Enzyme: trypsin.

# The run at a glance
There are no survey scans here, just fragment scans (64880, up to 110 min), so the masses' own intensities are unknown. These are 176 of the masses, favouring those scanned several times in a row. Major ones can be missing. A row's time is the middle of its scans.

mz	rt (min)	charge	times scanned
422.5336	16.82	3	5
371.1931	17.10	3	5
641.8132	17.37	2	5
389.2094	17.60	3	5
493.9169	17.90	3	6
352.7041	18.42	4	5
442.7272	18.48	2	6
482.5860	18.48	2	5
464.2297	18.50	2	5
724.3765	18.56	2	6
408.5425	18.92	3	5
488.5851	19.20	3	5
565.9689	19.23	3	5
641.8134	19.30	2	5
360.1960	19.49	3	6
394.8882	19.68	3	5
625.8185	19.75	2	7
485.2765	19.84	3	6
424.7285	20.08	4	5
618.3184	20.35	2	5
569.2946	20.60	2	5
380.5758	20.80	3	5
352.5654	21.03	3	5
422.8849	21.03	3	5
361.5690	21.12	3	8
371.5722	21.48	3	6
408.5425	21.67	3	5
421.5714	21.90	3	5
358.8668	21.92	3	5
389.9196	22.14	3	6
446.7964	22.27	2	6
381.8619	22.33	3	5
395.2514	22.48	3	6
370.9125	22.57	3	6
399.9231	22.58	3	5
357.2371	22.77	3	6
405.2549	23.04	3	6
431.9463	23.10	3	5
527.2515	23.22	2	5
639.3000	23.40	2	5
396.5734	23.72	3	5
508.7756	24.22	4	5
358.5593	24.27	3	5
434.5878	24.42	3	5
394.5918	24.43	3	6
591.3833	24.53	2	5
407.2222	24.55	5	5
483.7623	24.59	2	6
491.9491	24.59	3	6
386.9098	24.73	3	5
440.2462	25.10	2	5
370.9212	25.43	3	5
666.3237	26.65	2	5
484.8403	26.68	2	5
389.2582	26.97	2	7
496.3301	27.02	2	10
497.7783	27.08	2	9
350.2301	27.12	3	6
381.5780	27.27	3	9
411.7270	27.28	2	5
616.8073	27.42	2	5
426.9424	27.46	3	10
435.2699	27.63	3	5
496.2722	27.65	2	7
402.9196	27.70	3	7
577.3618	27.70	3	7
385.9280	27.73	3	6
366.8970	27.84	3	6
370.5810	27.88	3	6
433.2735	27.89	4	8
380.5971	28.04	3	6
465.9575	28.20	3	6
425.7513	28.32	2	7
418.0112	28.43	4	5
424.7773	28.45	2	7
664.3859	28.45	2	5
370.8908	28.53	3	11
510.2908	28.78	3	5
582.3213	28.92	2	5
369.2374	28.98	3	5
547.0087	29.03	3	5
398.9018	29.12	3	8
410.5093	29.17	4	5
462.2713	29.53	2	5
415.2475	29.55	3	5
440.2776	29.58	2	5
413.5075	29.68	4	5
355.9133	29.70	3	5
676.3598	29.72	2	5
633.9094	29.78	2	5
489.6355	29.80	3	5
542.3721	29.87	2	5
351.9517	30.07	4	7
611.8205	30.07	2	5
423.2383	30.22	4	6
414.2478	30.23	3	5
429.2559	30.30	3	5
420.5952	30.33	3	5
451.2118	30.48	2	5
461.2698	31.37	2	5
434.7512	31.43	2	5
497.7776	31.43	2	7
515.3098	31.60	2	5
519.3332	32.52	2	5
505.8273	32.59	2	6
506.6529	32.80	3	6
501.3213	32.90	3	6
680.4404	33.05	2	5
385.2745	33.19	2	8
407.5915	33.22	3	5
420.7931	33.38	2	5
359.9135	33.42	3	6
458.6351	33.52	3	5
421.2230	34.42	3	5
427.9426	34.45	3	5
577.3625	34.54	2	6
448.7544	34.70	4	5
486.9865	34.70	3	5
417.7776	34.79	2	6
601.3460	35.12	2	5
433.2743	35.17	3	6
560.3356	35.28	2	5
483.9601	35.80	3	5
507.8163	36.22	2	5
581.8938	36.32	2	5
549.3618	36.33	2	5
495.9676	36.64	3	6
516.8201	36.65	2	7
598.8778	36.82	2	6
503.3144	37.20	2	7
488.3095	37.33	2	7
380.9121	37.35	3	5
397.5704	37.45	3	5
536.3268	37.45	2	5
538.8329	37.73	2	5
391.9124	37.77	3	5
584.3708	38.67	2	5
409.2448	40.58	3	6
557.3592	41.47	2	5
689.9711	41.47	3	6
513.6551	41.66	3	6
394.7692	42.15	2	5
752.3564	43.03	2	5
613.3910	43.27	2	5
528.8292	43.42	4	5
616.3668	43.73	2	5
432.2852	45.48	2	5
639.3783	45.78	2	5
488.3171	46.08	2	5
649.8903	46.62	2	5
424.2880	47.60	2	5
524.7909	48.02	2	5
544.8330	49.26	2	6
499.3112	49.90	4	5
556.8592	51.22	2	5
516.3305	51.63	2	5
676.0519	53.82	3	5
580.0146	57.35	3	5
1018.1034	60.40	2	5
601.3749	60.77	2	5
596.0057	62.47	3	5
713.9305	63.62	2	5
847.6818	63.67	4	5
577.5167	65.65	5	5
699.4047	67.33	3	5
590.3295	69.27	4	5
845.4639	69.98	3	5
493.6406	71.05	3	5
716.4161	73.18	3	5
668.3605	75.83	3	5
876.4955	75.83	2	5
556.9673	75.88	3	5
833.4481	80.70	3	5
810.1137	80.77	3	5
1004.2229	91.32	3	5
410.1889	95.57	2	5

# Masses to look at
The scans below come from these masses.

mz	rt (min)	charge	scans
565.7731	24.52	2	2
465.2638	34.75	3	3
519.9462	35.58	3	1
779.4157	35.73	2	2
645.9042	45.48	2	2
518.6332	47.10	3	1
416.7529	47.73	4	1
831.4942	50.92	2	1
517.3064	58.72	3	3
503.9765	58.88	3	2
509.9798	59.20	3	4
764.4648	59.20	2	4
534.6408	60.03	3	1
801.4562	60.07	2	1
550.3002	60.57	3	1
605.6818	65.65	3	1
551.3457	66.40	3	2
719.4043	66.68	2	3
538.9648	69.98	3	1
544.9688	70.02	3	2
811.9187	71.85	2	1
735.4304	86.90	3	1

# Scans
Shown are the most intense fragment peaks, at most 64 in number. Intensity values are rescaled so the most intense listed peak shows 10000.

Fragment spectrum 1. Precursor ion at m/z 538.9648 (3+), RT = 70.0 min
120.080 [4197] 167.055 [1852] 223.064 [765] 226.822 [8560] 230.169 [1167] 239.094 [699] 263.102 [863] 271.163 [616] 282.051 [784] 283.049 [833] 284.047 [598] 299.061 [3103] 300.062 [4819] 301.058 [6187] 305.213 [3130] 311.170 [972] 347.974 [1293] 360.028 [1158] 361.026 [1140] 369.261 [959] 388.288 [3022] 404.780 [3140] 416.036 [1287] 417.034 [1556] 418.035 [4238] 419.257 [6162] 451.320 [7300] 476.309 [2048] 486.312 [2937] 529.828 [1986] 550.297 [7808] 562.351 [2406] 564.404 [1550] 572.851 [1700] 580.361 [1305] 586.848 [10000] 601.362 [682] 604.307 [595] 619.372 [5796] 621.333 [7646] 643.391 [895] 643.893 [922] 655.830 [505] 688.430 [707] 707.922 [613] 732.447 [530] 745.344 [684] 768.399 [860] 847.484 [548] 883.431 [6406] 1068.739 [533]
Match: [+304.2071]-NMAFDLGE[-18.0106]K[+304.2071]
Reliability: moderate
Assignments: 120.08: imm F | 305.21: tag ion | 419.26: b(1) | 451.32: y(1) | 550.30: b(2) | 562.35: y(2) | 601.36: y(3)-H2O | 604.31: b(3)-NH3 | 619.37: y(3) | 621.33: b(3) | 768.40: b(4) | 847.48: y(5) | 883.43: b(5)

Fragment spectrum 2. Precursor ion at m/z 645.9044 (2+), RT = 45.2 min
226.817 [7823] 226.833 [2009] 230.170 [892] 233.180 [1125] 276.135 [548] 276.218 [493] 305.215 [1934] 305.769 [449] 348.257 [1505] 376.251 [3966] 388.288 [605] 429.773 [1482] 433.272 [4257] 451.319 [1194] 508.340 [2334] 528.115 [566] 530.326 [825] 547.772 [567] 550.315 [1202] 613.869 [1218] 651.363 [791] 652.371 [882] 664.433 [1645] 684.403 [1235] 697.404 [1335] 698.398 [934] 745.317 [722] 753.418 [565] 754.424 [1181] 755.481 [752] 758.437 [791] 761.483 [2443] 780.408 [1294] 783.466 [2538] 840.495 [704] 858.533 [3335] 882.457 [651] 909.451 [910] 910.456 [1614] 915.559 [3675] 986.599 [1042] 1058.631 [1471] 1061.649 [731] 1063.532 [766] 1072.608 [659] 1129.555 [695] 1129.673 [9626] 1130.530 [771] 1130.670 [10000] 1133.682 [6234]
Match: [+304.2071]-AGPPGVGK[+304.2071]
Reliability: very strong
Assignments: 305.22: tag ion | 348.26: a(1) | 376.25: b(1) | 429.77: y(6) 2+ | 433.27: b(2) | 451.32: y(1) | 508.34: y(2) | 530.33: b(3) | 664.43: y(4) | 684.40: b(5) | 761.48: y(5) | 783.47: b(6) | 840.50: b(7) | 858.53: y(6) | 915.56: y(7)

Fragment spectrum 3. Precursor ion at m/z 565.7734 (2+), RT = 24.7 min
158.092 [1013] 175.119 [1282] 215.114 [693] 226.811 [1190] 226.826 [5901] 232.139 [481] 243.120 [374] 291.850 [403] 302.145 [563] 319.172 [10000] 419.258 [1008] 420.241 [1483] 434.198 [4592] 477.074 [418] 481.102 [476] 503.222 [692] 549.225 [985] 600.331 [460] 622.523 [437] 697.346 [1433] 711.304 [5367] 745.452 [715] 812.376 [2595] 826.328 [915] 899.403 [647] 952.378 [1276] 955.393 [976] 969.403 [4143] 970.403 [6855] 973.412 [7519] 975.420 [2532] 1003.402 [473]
Match: [+304.2071]-N[+0.9840]YNDSGR
Reliability: moderate
Alternatives: [+304.2071]-NYN[+0.9840]DSGR (very weak)
These differ only in where the modification sits.
Assignments for the leading candidate: 158.09: y(1)-NH3 | 175.12: y(1) | 215.11: y(2)-NH3 | 232.14: y(2) | 302.15: y(3)-NH3 | 319.17: y(3) | 420.24: b(1) | 434.20: y(4) | 697.35: b(3) | 711.30: y(6) | 812.38: b(4) | 899.40: b(5)

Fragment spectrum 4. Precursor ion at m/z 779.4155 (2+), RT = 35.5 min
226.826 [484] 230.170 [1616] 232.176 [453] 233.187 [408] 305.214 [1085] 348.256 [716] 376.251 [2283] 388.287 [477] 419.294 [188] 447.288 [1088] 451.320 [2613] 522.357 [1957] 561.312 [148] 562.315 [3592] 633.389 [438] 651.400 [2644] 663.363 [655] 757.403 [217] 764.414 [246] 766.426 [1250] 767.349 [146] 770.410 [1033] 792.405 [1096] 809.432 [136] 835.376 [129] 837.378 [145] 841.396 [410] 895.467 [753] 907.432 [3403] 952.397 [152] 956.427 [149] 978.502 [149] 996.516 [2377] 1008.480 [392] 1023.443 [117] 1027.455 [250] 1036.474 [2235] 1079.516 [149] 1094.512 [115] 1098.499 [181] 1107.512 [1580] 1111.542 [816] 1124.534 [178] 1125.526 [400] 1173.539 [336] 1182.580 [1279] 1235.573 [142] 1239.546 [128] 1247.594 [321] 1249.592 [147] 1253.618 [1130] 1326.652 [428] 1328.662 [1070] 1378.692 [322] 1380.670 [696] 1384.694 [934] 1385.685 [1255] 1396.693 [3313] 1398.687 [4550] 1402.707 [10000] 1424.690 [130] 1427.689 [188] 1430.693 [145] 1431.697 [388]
Match: [+304.2071]-AADTEDEAK[+304.2071]
Reliability: very strong
Assignments: 305.21: tag ion | 348.26: a(1) | 376.25: b(1) | 419.29: a(2) | 447.29: b(2) | 451.32: y(1) | 522.36: y(2) | 562.32: b(3) | 633.39: y(3)-H2O | 651.40: y(3) | 663.36: b(4) | 764.41: a(5) | 766.43: y(4) | 770.41: precursor-H2O 2+ | 792.41: b(5) | 895.47: y(5) | 907.43: b(6) | 978.50: y(6)-H2O | 996.52: y(6) | 1008.48: a(7) | 1036.47: b(7) | 1079.52: a(8) | 1094.51: y(7)-NH3 | 1107.51: b(8) | 1111.54: y(7) | 1182.58: y(8)

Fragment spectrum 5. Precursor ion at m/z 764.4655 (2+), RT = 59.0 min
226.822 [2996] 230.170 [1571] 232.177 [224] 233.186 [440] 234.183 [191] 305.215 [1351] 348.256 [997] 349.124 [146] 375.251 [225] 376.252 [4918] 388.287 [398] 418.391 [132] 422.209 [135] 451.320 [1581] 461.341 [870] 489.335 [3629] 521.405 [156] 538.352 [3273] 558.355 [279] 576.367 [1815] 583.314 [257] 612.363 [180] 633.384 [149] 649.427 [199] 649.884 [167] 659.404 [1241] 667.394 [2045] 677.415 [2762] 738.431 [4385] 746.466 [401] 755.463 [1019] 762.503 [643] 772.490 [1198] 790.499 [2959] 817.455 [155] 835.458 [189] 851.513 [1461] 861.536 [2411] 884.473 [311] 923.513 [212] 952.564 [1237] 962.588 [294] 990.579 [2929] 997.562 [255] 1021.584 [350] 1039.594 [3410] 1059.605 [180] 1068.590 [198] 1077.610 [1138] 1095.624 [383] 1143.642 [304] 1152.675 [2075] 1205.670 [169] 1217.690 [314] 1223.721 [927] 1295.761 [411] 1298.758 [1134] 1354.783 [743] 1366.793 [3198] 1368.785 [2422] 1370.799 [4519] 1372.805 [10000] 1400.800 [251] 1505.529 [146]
Match: [+304.2071]-AISTIAESK[+304.2071]
Reliability: very strong
Assignments: 305.22: tag ion | 348.26: a(1) | 376.25: b(1) | 451.32: y(1) | 461.34: a(2) | 489.34: b(2) | 538.35: y(2) | 558.36: b(3)-H2O | 576.37: b(3) | 659.40: b(4)-H2O | 667.39: y(3) | 677.42: b(4) | 738.43: y(4) | 755.46: precursor-H2O 2+ | 762.50: a(5) | 772.49: b(5)-H2O | 790.50: b(5) | 851.51: y(5) | 861.54: b(6) | 952.56: y(6) | 962.59: a(7) | 990.58: b(7) | 1021.58: y(7)-H2O | 1039.59: y(7) | 1059.61: b(8)-H2O | 1077.61: b(8) | 1152.68: y(8)

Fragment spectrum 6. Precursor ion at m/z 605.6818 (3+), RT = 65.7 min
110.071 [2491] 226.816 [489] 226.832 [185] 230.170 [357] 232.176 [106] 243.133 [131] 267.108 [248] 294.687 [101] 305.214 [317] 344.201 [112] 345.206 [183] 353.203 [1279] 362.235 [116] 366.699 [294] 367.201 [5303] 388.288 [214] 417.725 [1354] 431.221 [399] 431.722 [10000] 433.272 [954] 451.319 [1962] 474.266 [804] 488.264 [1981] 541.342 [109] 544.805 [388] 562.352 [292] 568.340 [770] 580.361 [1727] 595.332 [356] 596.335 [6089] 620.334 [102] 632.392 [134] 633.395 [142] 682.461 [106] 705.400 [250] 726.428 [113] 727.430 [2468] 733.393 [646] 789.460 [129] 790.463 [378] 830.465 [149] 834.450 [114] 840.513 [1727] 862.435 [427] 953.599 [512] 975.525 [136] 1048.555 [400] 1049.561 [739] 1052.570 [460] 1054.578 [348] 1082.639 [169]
Match: [+304.2071]-GAYHEILFEK[+304.2071]
Reliability: very strong
Assignments: 110.07: imm H | 243.13: int EI | 267.11: int HE | 305.21: tag ion | 362.24: b(1) | 367.20: b(4) 2+ | 431.72: b(5) 2+ | 433.27: b(2) | 451.32: y(1) | 488.26: b(6) 2+ | 544.81: b(7) 2+ | 562.35: y(2)-H2O | 568.34: a(3) | 580.36: y(2) | 596.34: b(3) | 705.40: a(4) | 727.43: y(3) | 733.39: b(4) | 840.51: y(4) | 862.44: b(5) | 953.60: y(5) | 975.53: b(6) | 1082.64: y(6)

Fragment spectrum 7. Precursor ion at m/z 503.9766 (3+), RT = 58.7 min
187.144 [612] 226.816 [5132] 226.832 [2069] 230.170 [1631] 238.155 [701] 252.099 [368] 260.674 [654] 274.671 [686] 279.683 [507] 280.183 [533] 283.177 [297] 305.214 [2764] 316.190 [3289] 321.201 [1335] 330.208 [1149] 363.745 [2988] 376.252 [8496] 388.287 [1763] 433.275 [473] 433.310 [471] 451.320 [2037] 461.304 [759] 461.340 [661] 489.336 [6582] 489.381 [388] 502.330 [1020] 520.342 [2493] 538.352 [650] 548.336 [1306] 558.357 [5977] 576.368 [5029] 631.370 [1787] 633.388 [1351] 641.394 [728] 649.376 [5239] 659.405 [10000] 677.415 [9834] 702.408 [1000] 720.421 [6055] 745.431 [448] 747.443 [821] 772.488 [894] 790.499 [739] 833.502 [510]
Relative to scan 5, this peptide measures about 18.01 Da lighter. Shared peaks include that scan's b(1), b(2), b(3), b(4), b(5) and y(1). Moved by the same mass: scan 5's y(2) to 520.34, y(4) to 720.42, y(5) to 833.50.
Match: [+304.2071]-AISTIAES[-18.0106]K[+304.2071]
Reliability: strong
Assignments: 260.67: y(2) 2+ | 305.21: tag ion | 316.19: y(3)-H2O 2+ | 376.25: b(1) | 433.31: y(1)-H2O | 451.32: y(1) | 461.34: a(2) | 489.34: b(2) | 502.33: y(2)-H2O | 520.34: y(2) | 558.36: b(3)-H2O | 576.37: b(3) | 631.37: y(3)-H2O | 659.41: b(4)-H2O | 677.42: b(4) | 702.41: y(4)-H2O | 720.42: y(4) | 772.49: b(5)-H2O | 790.50: b(5) | 833.50: y(5)

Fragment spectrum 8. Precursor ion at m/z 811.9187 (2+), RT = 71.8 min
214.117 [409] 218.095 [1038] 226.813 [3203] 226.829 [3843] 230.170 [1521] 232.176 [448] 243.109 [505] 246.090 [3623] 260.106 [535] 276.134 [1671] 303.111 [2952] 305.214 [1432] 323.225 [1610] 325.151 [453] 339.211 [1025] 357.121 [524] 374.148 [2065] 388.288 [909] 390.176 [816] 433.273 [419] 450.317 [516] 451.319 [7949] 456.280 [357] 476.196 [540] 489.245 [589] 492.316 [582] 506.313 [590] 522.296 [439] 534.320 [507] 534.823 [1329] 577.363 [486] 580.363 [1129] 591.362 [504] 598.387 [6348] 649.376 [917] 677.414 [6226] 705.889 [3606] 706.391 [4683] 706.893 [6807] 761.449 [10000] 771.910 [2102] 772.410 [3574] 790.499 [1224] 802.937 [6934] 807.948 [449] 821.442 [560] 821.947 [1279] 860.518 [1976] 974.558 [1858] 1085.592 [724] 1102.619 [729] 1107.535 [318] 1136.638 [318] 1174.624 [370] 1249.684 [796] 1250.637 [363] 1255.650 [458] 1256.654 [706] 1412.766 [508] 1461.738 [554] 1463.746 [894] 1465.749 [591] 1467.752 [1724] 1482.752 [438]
Match: NMGAFQNVYFK[+304.2071]
Reliability: very strong
Assignments: 218.10: a(2) | 246.09: b(2) | 260.11: int MGA | 276.13: int GAF | 303.11: b(3) | 305.21: tag ion | 357.12: b(4)-NH3 | 374.15: b(4) | 390.18: int FQN | 451.32: y(1) | 489.25: int FQNV | 598.39: y(2) | 761.45: y(3) | 860.52: y(4) | 974.56: y(5) | 1085.59: y(6)-NH3 | 1102.62: y(6) | 1249.68: y(7)

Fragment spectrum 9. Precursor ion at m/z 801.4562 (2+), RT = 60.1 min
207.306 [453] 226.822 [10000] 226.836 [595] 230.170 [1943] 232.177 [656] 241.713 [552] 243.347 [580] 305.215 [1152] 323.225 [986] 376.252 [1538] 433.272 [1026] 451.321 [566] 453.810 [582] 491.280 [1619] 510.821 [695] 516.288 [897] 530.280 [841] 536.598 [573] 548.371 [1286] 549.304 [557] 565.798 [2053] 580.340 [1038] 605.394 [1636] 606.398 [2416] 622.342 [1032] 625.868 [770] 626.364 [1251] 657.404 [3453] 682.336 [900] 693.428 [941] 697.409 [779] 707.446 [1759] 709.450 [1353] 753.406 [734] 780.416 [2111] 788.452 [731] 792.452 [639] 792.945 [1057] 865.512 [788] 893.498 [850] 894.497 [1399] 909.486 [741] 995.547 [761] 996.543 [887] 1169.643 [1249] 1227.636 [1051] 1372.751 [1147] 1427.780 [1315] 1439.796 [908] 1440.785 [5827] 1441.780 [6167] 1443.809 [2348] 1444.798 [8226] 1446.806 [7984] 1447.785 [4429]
Match: [+304.2071]-QFIHDNALLAR
Reliability: very strong
Assignments: 305.22: tag ion | 433.27: b(1) | 530.28: b(6) 2+ | 565.80: b(7) 2+ | 580.34: b(2) | 622.34: b(8) 2+ | 657.40: y(6) | 693.43: b(3) | 792.45: precursor-H2O 2+ | 792.95: precursor-NH3 2+ | 909.49: y(8) | 1169.64: y(10) | 1427.78: b(10)

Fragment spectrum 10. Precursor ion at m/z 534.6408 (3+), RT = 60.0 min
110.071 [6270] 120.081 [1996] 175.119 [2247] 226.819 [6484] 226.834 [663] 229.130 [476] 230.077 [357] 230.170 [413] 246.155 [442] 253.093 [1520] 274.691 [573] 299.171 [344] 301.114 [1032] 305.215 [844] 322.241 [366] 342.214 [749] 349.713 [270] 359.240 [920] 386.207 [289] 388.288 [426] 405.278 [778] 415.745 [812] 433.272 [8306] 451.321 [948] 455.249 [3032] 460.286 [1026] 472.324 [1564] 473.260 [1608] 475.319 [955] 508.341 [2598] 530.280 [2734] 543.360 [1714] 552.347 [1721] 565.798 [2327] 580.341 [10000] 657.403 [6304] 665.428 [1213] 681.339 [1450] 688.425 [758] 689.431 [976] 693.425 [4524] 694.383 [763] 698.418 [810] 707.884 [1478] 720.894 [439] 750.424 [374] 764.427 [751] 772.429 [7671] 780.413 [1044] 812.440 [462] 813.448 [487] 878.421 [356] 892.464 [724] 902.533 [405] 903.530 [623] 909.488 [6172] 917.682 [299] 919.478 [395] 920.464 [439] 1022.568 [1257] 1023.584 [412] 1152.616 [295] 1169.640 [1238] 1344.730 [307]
The same neutral mass as scan 9, at another charge and at about the same time. Shared peaks include scan 9's b(1), b(2), b(3), b(6) 2+, b(7) 2+, y(6), y(8) and y(10).
Match: [+304.2071]-QFIHDNALLAR
Reliability: very strong
Assignments: 110.07: imm H | 120.08: imm F | 175.12: y(1) | 229.13: y(2)-NH3 | 230.08: int DN | 246.16: y(2) | 253.09: int HD | 299.17: int NAL | 301.11: int DNA | 305.22: tag ion | 342.21: y(3)-NH3 | 359.24: y(3) | 405.28: a(1) | 415.75: b(4) 2+ | 433.27: b(1) | 455.25: y(8) 2+ | 472.32: y(4) | 473.26: b(5) 2+ | 530.28: b(6) 2+ | 543.36: y(5) | 552.35: a(2) | 565.80: b(7) 2+ | 580.34: b(2) | 657.40: y(6) | 665.43: a(3) | 693.43: b(3) | 772.43: y(7) | 892.46: y(8)-NH3 | 909.49: y(8) | 1022.57: y(9) | 1152.62: y(10)-NH3 | 1169.64: y(10)

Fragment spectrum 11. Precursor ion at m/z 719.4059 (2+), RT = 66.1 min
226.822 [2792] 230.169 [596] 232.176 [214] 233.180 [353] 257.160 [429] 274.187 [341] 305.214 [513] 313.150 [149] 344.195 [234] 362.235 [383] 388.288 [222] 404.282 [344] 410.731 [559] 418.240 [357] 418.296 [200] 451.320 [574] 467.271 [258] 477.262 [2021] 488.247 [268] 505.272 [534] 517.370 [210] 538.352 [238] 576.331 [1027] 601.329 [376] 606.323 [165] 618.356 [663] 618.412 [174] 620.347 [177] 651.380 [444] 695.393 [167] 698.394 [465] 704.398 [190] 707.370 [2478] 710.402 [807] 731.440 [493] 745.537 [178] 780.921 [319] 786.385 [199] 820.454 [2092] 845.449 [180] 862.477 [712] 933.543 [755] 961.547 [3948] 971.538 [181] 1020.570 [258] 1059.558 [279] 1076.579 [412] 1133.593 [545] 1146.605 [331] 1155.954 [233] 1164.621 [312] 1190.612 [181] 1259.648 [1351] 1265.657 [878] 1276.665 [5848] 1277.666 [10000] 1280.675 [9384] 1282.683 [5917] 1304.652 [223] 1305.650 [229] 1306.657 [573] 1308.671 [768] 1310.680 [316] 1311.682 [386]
Match: [+304.2071]-GDVMILSGSVR
Reliability: very strong
Assignments: 257.16: y(2)-NH3 | 274.19: y(2) | 305.21: tag ion | 344.20: y(3)-NH3 | 362.24: b(1) | 418.24: y(4) | 477.26: b(2) | 488.25: y(5)-NH3 | 505.27: y(5) | 576.33: b(3) | 601.33: y(6)-NH3 | 618.36: y(6) | 707.37: b(4) | 710.40: precursor-H2O 2+ | 731.44: y(7) | 820.45: b(5) | 845.45: y(8)-NH3 | 862.48: y(8) | 933.54: b(6) | 961.55: y(9) | 1020.57: b(7) | 1059.56: y(10)-NH3 | 1076.58: y(10) | 1146.61: b(9)-H2O | 1164.62: b(9)

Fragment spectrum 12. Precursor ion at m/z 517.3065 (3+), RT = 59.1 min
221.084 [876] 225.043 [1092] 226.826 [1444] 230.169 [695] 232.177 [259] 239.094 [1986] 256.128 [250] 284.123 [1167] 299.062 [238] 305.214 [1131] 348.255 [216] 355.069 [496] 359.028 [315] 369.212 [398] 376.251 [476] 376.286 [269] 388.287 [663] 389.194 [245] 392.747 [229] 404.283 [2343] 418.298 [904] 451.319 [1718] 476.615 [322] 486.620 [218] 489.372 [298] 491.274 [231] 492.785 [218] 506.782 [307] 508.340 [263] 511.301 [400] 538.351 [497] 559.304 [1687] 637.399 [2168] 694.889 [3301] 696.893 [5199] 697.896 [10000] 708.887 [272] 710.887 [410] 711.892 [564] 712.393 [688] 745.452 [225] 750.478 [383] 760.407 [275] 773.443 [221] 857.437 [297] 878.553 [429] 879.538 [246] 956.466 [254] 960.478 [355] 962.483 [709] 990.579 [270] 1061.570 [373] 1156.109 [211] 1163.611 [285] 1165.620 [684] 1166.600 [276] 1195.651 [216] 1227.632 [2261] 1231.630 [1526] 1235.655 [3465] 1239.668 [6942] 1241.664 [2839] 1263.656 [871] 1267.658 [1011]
Match: [+304.2071]-AISTIAESK[+304.2071] + a sodium ion in place of a proton (+21.982 Da) (site open)
Reliability: weak
Assignments: 305.21: tag ion | 348.26: a(1) | 376.25: b(1) | 451.32: y(1) | 511.30: precursor-H2O 3+ | 538.35: y(2) | 760.41: y(4) | 1061.57: y(7)

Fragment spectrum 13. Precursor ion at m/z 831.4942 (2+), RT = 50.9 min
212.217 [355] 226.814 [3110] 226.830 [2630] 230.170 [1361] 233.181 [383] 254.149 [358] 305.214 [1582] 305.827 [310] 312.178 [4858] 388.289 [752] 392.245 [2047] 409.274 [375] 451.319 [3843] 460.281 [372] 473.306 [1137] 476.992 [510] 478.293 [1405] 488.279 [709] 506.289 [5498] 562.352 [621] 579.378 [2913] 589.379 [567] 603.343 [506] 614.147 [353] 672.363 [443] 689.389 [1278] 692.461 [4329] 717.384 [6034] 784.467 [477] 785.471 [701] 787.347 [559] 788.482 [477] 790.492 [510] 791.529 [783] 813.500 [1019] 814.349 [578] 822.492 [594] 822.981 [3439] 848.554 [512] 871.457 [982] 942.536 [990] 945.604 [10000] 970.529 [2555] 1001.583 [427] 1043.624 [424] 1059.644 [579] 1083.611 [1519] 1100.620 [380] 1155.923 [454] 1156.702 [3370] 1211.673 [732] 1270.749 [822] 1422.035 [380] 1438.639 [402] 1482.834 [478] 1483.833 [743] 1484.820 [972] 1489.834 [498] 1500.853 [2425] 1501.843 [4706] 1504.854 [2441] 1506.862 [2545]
Match: [+304.2071]-SNPNPGVLQK[+304.2071]
Reliability: very strong
Assignments: 254.15: int PGV | 305.21: tag ion | 392.25: b(1) | 451.32: y(1) | 473.31: y(6) 2+ | 478.29: a(2) | 488.28: b(2)-H2O | 506.29: b(2) | 562.35: y(2)-NH3 | 579.38: y(2) | 603.34: b(3) | 689.39: a(4) | 692.46: y(3) | 717.38: b(4) | 791.53: y(4) | 822.49: precursor-H2O 2+ | 822.98: precursor-NH3 2+ | 848.55: y(5) | 871.46: b(6) | 942.54: a(7) | 945.60: y(6) | 970.53: b(7) | 1059.64: y(7) | 1083.61: b(8) | 1156.70: y(8) | 1211.67: b(9) | 1270.75: y(9)

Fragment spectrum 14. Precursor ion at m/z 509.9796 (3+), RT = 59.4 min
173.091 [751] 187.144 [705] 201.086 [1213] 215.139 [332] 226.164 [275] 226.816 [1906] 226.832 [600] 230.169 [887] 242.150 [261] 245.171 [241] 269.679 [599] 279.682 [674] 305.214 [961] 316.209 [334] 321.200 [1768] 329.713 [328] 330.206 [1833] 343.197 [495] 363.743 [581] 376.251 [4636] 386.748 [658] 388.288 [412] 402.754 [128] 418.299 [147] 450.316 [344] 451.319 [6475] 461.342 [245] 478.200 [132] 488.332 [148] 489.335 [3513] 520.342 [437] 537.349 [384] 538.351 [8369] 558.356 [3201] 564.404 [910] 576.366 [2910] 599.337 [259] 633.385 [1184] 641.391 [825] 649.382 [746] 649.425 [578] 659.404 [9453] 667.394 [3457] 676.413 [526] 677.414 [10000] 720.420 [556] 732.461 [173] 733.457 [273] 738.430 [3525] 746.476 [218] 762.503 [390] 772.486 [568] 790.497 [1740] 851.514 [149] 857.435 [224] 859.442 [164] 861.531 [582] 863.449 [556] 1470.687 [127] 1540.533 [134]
Same neutral mass as scan 5, at another charge and at about the same time. Recurring here: scan 5's b(4), b(5), b(6), y(1), y(2), y(3), y(4) and y(5).
Match: [+304.2071]-AISTIAESK[+304.2071]
Reliability: very strong
Assignments: 173.09: int AE-CO | 187.14: int TI-CO | 201.09: int AE | 215.14: int TI | 226.16: y(1) 2+ | 269.68: y(2) 2+ | 305.21: tag ion | 376.25: b(1) | 451.32: y(1) | 461.34: a(2) | 489.34: b(2) | 520.34: y(2)-H2O | 538.35: y(2) | 558.36: b(3)-H2O | 576.37: b(3) | 649.38: y(3)-H2O | 659.40: b(4)-H2O | 667.39: y(3) | 677.41: b(4) | 720.42: y(4)-H2O | 738.43: y(4) | 762.50: a(5) | 772.49: b(5)-H2O | 790.50: b(5) | 851.51: y(5) | 861.53: b(6)

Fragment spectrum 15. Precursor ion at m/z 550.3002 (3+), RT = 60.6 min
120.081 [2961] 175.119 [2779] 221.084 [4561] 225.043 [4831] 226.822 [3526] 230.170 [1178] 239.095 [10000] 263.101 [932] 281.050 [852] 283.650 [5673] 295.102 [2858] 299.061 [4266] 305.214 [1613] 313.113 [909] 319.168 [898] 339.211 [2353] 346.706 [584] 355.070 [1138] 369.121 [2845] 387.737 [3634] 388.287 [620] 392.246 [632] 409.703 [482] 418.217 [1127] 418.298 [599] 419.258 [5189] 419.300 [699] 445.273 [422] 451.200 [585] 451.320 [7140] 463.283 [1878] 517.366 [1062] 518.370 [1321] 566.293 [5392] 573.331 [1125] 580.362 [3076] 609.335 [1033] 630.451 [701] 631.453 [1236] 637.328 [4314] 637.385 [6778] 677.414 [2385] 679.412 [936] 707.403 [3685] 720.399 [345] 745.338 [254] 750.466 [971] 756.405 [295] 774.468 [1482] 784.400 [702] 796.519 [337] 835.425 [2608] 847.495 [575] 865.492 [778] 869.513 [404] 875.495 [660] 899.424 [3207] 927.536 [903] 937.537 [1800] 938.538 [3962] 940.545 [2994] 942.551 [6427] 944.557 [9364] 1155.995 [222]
Match: [+304.2071]-NM[+15.9949]AFDLGEK[+304.2071]
Reliability: very strong
Assignments: 120.08: imm F | 305.21: tag ion | 419.26: b(1) | 451.32: y(1) | 566.29: b(2) | 573.33: b(3)-CH4SO | 580.36: y(2) | 609.34: a(3) | 637.33: b(3) | 637.39: y(3) | 720.40: b(4)-CH4SO | 750.47: y(4) | 756.41: a(4) | 784.40: b(4) | 835.43: b(5)-CH4SO | 865.49: y(5) | 899.42: b(5)
Probably co-isolated: [+304.2071]-SAPFPAPPEK[+304.2071] (3+), giving 463.28: b(2) | 677.41: y(3) | 707.40: b(4) | 774.47: y(4) | 875.50: b(6) | 942.55: y(6)

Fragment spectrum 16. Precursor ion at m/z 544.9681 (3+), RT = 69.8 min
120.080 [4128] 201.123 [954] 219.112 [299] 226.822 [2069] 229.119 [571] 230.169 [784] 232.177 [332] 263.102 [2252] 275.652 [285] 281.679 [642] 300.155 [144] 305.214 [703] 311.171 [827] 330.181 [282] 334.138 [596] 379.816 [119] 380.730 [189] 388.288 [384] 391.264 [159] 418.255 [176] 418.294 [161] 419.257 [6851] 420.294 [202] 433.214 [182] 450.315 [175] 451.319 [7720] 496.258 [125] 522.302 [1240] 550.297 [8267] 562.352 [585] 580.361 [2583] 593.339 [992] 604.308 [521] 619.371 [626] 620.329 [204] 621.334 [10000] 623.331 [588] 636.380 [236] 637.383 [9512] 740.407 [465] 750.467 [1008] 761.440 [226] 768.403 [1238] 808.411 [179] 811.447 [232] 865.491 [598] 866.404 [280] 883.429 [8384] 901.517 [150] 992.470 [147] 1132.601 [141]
Against scan 15, the neutral mass is about 16.00 Da lighter. The peaks in common include that scan's b(1), y(1), y(2), y(3), y(4) and y(5). Moved by the same mass: that scan's b(2) to 550.30, b(3) to 621.33, b(4) to 768.40, b(5) to 883.43.
Match: [+304.2071]-NMAFDLGEK[+304.2071]
Reliability: very strong
Assignments: 120.08: imm F | 201.12: int DL-CO | 219.11: int AF | 229.12: int DL | 263.10: int FD | 281.68: y(2)-H2O 2+ | 300.16: int LGE | 305.21: tag ion | 334.14: int AFD | 391.26: a(1) | 419.26: b(1) | 451.32: y(1) | 522.30: a(2) | 550.30: b(2) | 562.35: y(2)-H2O | 580.36: y(2) | 593.34: a(3) | 604.31: b(3)-NH3 | 619.37: y(3)-H2O | 621.33: b(3) | 637.38: y(3) | 740.41: a(4) | 750.47: y(4) | 768.40: b(4) | 865.49: y(5) | 866.40: b(5)-NH3 | 883.43: b(5)

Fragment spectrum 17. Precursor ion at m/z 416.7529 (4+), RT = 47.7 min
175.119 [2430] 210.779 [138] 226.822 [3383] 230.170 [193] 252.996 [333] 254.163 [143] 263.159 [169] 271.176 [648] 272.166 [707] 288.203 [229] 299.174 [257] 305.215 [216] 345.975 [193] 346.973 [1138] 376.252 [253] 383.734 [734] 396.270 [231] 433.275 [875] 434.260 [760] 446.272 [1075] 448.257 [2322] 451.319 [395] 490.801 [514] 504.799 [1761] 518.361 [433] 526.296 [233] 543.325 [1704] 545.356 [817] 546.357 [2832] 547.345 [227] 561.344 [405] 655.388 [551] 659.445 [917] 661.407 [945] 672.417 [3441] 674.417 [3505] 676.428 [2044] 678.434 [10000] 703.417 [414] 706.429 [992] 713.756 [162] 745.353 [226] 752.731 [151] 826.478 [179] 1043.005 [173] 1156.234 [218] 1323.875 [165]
Match: [+304.2071]-ARPHELLPGTLR
Reliability: very strong
Assignments: 175.12: y(1) | 263.16: y(5)-H2O 2+ | 271.18: y(2)-NH3 | 272.17: y(5) 2+ | 288.20: y(2) | 299.17: b(5) 3+ | 305.22: tag ion | 376.25: b(1) | 383.73: b(4) 2+ | 446.27: y(4) | 448.26: b(5) 2+ | 504.80: b(6) 2+ | 526.30: y(5)-NH3 | 543.33: y(5) | 561.34: b(7) 2+

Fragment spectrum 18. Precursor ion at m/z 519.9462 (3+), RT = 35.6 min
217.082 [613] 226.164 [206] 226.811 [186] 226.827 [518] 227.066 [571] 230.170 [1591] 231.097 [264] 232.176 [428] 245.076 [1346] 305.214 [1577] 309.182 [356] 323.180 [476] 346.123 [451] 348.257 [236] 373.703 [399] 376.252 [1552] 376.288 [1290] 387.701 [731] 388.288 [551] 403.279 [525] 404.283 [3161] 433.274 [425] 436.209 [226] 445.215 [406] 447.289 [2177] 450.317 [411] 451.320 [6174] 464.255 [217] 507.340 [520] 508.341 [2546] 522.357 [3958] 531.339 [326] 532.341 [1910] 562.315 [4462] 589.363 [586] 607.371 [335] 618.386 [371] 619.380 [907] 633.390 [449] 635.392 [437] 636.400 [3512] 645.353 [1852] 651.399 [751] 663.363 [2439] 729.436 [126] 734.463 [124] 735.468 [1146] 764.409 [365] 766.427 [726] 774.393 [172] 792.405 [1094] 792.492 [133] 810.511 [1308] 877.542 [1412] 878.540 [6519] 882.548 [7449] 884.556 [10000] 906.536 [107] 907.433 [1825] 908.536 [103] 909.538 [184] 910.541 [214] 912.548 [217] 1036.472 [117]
The same neutral mass as scan 4, at another charge and at about the same time. The peaks in common include scan 4's b(4), b(5), b(6), b(7), y(1), y(2), y(3) and y(4).
Match: [+304.2071]-AADTEDEAK[+304.2071]
Reliability: very strong
Assignments: 226.16: y(1) 2+ | 305.21: tag ion | 346.12: int DTE | 348.26: a(1) | 376.25: b(1) | 447.29: b(2) | 451.32: y(1) | 522.36: y(2) | 562.32: b(3) | 633.39: y(3)-H2O | 645.35: b(4)-H2O | 651.40: y(3) | 663.36: b(4) | 764.41: a(5) | 766.43: y(4) | 774.39: b(5)-H2O | 792.41: b(5) | 907.43: b(6) | 1036.47: b(7)

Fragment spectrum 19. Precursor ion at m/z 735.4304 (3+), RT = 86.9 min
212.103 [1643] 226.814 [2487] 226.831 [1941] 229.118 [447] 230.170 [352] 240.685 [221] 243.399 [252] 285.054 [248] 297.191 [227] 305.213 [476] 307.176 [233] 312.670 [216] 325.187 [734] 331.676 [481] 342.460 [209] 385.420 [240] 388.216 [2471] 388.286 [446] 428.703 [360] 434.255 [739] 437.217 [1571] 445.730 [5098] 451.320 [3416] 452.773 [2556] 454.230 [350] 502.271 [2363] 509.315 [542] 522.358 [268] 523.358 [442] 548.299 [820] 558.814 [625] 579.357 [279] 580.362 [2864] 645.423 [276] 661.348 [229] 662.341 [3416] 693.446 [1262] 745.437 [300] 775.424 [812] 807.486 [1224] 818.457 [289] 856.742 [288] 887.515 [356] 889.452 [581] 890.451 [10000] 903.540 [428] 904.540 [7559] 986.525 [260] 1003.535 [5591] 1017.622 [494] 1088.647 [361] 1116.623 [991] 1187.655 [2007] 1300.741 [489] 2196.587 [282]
Match: [+304.2071]-ENNLDLLALPNLEK[+304.2071]
Reliability: very strong
Assignments: 212.10: int PN | 229.12: int LD | 305.21: tag ion | 325.19: int LPN | 434.26: b(1) | 451.32: y(1) | 452.77: y(5) 2+ | 454.23: int PNLE | 509.32: y(6) 2+ | 548.30: b(2) | 580.36: y(2) | 662.34: b(3) | 693.45: y(3) | 775.42: b(4) | 807.49: y(4) | 887.52: y(5)-NH3 | 890.45: b(5) | 904.54: y(5) | 1003.54: b(6) | 1017.62: y(6) | 1116.62: b(7) | 1187.66: b(8) | 1300.74: b(9)

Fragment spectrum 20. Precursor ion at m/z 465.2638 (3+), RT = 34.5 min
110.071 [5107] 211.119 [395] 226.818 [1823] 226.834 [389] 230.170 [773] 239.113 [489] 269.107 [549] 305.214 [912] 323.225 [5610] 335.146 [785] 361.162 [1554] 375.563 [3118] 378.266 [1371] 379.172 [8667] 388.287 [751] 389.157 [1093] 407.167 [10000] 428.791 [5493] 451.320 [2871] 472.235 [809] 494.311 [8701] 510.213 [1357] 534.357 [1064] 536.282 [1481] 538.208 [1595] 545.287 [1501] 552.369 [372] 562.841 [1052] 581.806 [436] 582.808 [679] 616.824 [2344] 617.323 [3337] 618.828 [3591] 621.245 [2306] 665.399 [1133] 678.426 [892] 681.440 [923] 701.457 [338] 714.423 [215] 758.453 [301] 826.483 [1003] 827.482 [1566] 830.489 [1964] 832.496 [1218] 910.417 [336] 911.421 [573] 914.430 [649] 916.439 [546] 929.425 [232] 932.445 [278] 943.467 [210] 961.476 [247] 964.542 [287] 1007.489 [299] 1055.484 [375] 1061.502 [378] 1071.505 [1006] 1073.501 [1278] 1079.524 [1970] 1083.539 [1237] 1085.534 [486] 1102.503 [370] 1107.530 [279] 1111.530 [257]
Match: none found

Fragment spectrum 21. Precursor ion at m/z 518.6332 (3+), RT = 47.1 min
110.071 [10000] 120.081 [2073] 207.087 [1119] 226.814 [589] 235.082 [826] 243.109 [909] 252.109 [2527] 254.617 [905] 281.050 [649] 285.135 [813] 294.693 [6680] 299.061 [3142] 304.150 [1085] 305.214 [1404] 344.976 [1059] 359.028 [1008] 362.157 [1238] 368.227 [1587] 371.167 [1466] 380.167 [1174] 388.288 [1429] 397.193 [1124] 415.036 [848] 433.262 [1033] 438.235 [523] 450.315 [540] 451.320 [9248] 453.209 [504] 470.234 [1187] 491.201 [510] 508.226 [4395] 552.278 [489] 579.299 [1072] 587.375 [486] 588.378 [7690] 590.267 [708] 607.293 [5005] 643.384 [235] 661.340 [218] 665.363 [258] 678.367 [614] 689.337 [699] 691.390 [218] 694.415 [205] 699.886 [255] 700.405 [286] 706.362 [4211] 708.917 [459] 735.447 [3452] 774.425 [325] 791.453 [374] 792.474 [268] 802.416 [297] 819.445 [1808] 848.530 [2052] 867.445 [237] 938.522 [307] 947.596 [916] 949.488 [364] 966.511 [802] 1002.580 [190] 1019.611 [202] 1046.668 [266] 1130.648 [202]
Match: HNQQVVLFHK[+304.2071]
Reliability: very strong
Assignments: 110.07: imm H | 120.08: imm F | 235.08: b(2)-NH3 | 243.11: int NQ | 252.11: b(2) | 254.62: b(4) 2+ | 285.14: int FH | 294.69: y(2) 2+ | 304.15: b(5) 2+ | 305.21: tag ion | 362.16: b(3)-H2O | 368.23: y(3) 2+ | 371.17: int NQQ | 380.17: b(3) | 451.32: y(1) | 470.23: int NQQV | 491.20: b(4)-NH3 | 508.23: b(4) | 579.30: a(5) | 588.38: y(2) | 590.27: b(5)-NH3 | 607.29: b(5) | 643.38: y(8)-NH3 2+ | 678.37: a(6) | 689.34: b(6)-NH3 | 700.41: y(9)-NH3 2+ | 706.36: b(6) | 708.92: y(9) 2+ | 735.45: y(3) | 791.45: a(7) | 802.42: b(7)-NH3 | 819.45: b(7) | 848.53: y(4) | 938.52: a(8) | 947.60: y(5) | 949.49: b(8)-NH3 | 966.51: b(8) | 1046.67: y(6)

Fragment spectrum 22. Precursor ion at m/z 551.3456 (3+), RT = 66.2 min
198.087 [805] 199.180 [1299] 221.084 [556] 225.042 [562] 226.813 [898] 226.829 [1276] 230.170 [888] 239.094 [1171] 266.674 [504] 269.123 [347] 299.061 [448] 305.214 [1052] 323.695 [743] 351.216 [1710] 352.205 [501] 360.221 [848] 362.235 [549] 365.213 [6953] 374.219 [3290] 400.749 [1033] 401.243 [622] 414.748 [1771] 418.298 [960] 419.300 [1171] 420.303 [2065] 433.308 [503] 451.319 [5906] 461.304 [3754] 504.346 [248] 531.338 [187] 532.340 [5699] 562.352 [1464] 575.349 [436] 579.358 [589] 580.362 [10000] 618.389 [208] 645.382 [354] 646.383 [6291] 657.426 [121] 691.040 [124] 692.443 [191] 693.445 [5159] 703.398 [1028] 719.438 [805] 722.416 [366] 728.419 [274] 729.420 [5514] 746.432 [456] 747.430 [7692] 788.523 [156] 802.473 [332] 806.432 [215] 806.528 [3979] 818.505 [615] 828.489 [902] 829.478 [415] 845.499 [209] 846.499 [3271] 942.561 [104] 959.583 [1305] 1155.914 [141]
Match: [+304.2071]-GVANTVLIEK[+304.2071]
Reliability: very strong
Assignments: 305.21: tag ion | 362.24: b(1) | 433.31: a(2) | 451.32: y(1) | 461.30: b(2) | 504.35: a(3) | 532.34: b(3) | 562.35: y(2)-H2O | 580.36: y(2) | 618.39: a(4) | 646.38: b(4) | 693.45: y(3) | 719.44: a(5) | 729.42: b(5)-H2O | 747.43: b(5) | 788.52: y(4)-H2O | 806.53: y(4) | 818.51: a(6) | 828.49: b(6)-H2O | 829.48: b(6)-NH3 | 846.50: b(6) | 942.56: b(7)-NH3 | 959.58: b(7)

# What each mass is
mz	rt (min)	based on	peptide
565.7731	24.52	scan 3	[+304.2071]-N[+0.9840]YNDSGR (site uncertain)
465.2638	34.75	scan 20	unlabelled
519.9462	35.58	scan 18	[+304.2071]-AADTEDEAK[+304.2071]
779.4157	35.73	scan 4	[+304.2071]-AADTEDEAK[+304.2071]
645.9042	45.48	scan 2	[+304.2071]-AGPPGVGK[+304.2071]
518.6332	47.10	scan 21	HNQQVVLFHK[+304.2071]
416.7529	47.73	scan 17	[+304.2071]-ARPHELLPGTLR
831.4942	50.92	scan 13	[+304.2071]-SNPNPGVLQK[+304.2071]
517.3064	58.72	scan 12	[+304.2071]-AISTIAESK[+304.2071], carrying a sodium ion in place of a proton (+21.982 Da) at an undetermined site (only a guess)
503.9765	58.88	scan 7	[+304.2071]-AISTIAES[-18.0106]K[+304.2071]
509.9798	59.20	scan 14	[+304.2071]-AISTIAESK[+304.2071]
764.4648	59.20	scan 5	[+304.2071]-AISTIAESK[+304.2071]
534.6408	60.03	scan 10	[+304.2071]-QFIHDNALLAR
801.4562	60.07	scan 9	[+304.2071]-QFIHDNALLAR
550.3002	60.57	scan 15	[+304.2071]-NM[+15.9949]AFDLGEK[+304.2071]
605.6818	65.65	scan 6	[+304.2071]-GAYHEILFEK[+304.2071]
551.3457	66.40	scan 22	[+304.2071]-GVANTVLIEK[+304.2071]
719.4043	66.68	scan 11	[+304.2071]-GDVMILSGSVR
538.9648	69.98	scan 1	[+304.2071]-NMAFDLGE[-18.0106]K[+304.2071] (uncertain)
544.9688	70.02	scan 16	[+304.2071]-NMAFDLGEK[+304.2071]
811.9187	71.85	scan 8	NMGAFQNVYFK[+304.2071]
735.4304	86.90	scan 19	[+304.2071]-ENNLDLLALPNLEK[+304.2071]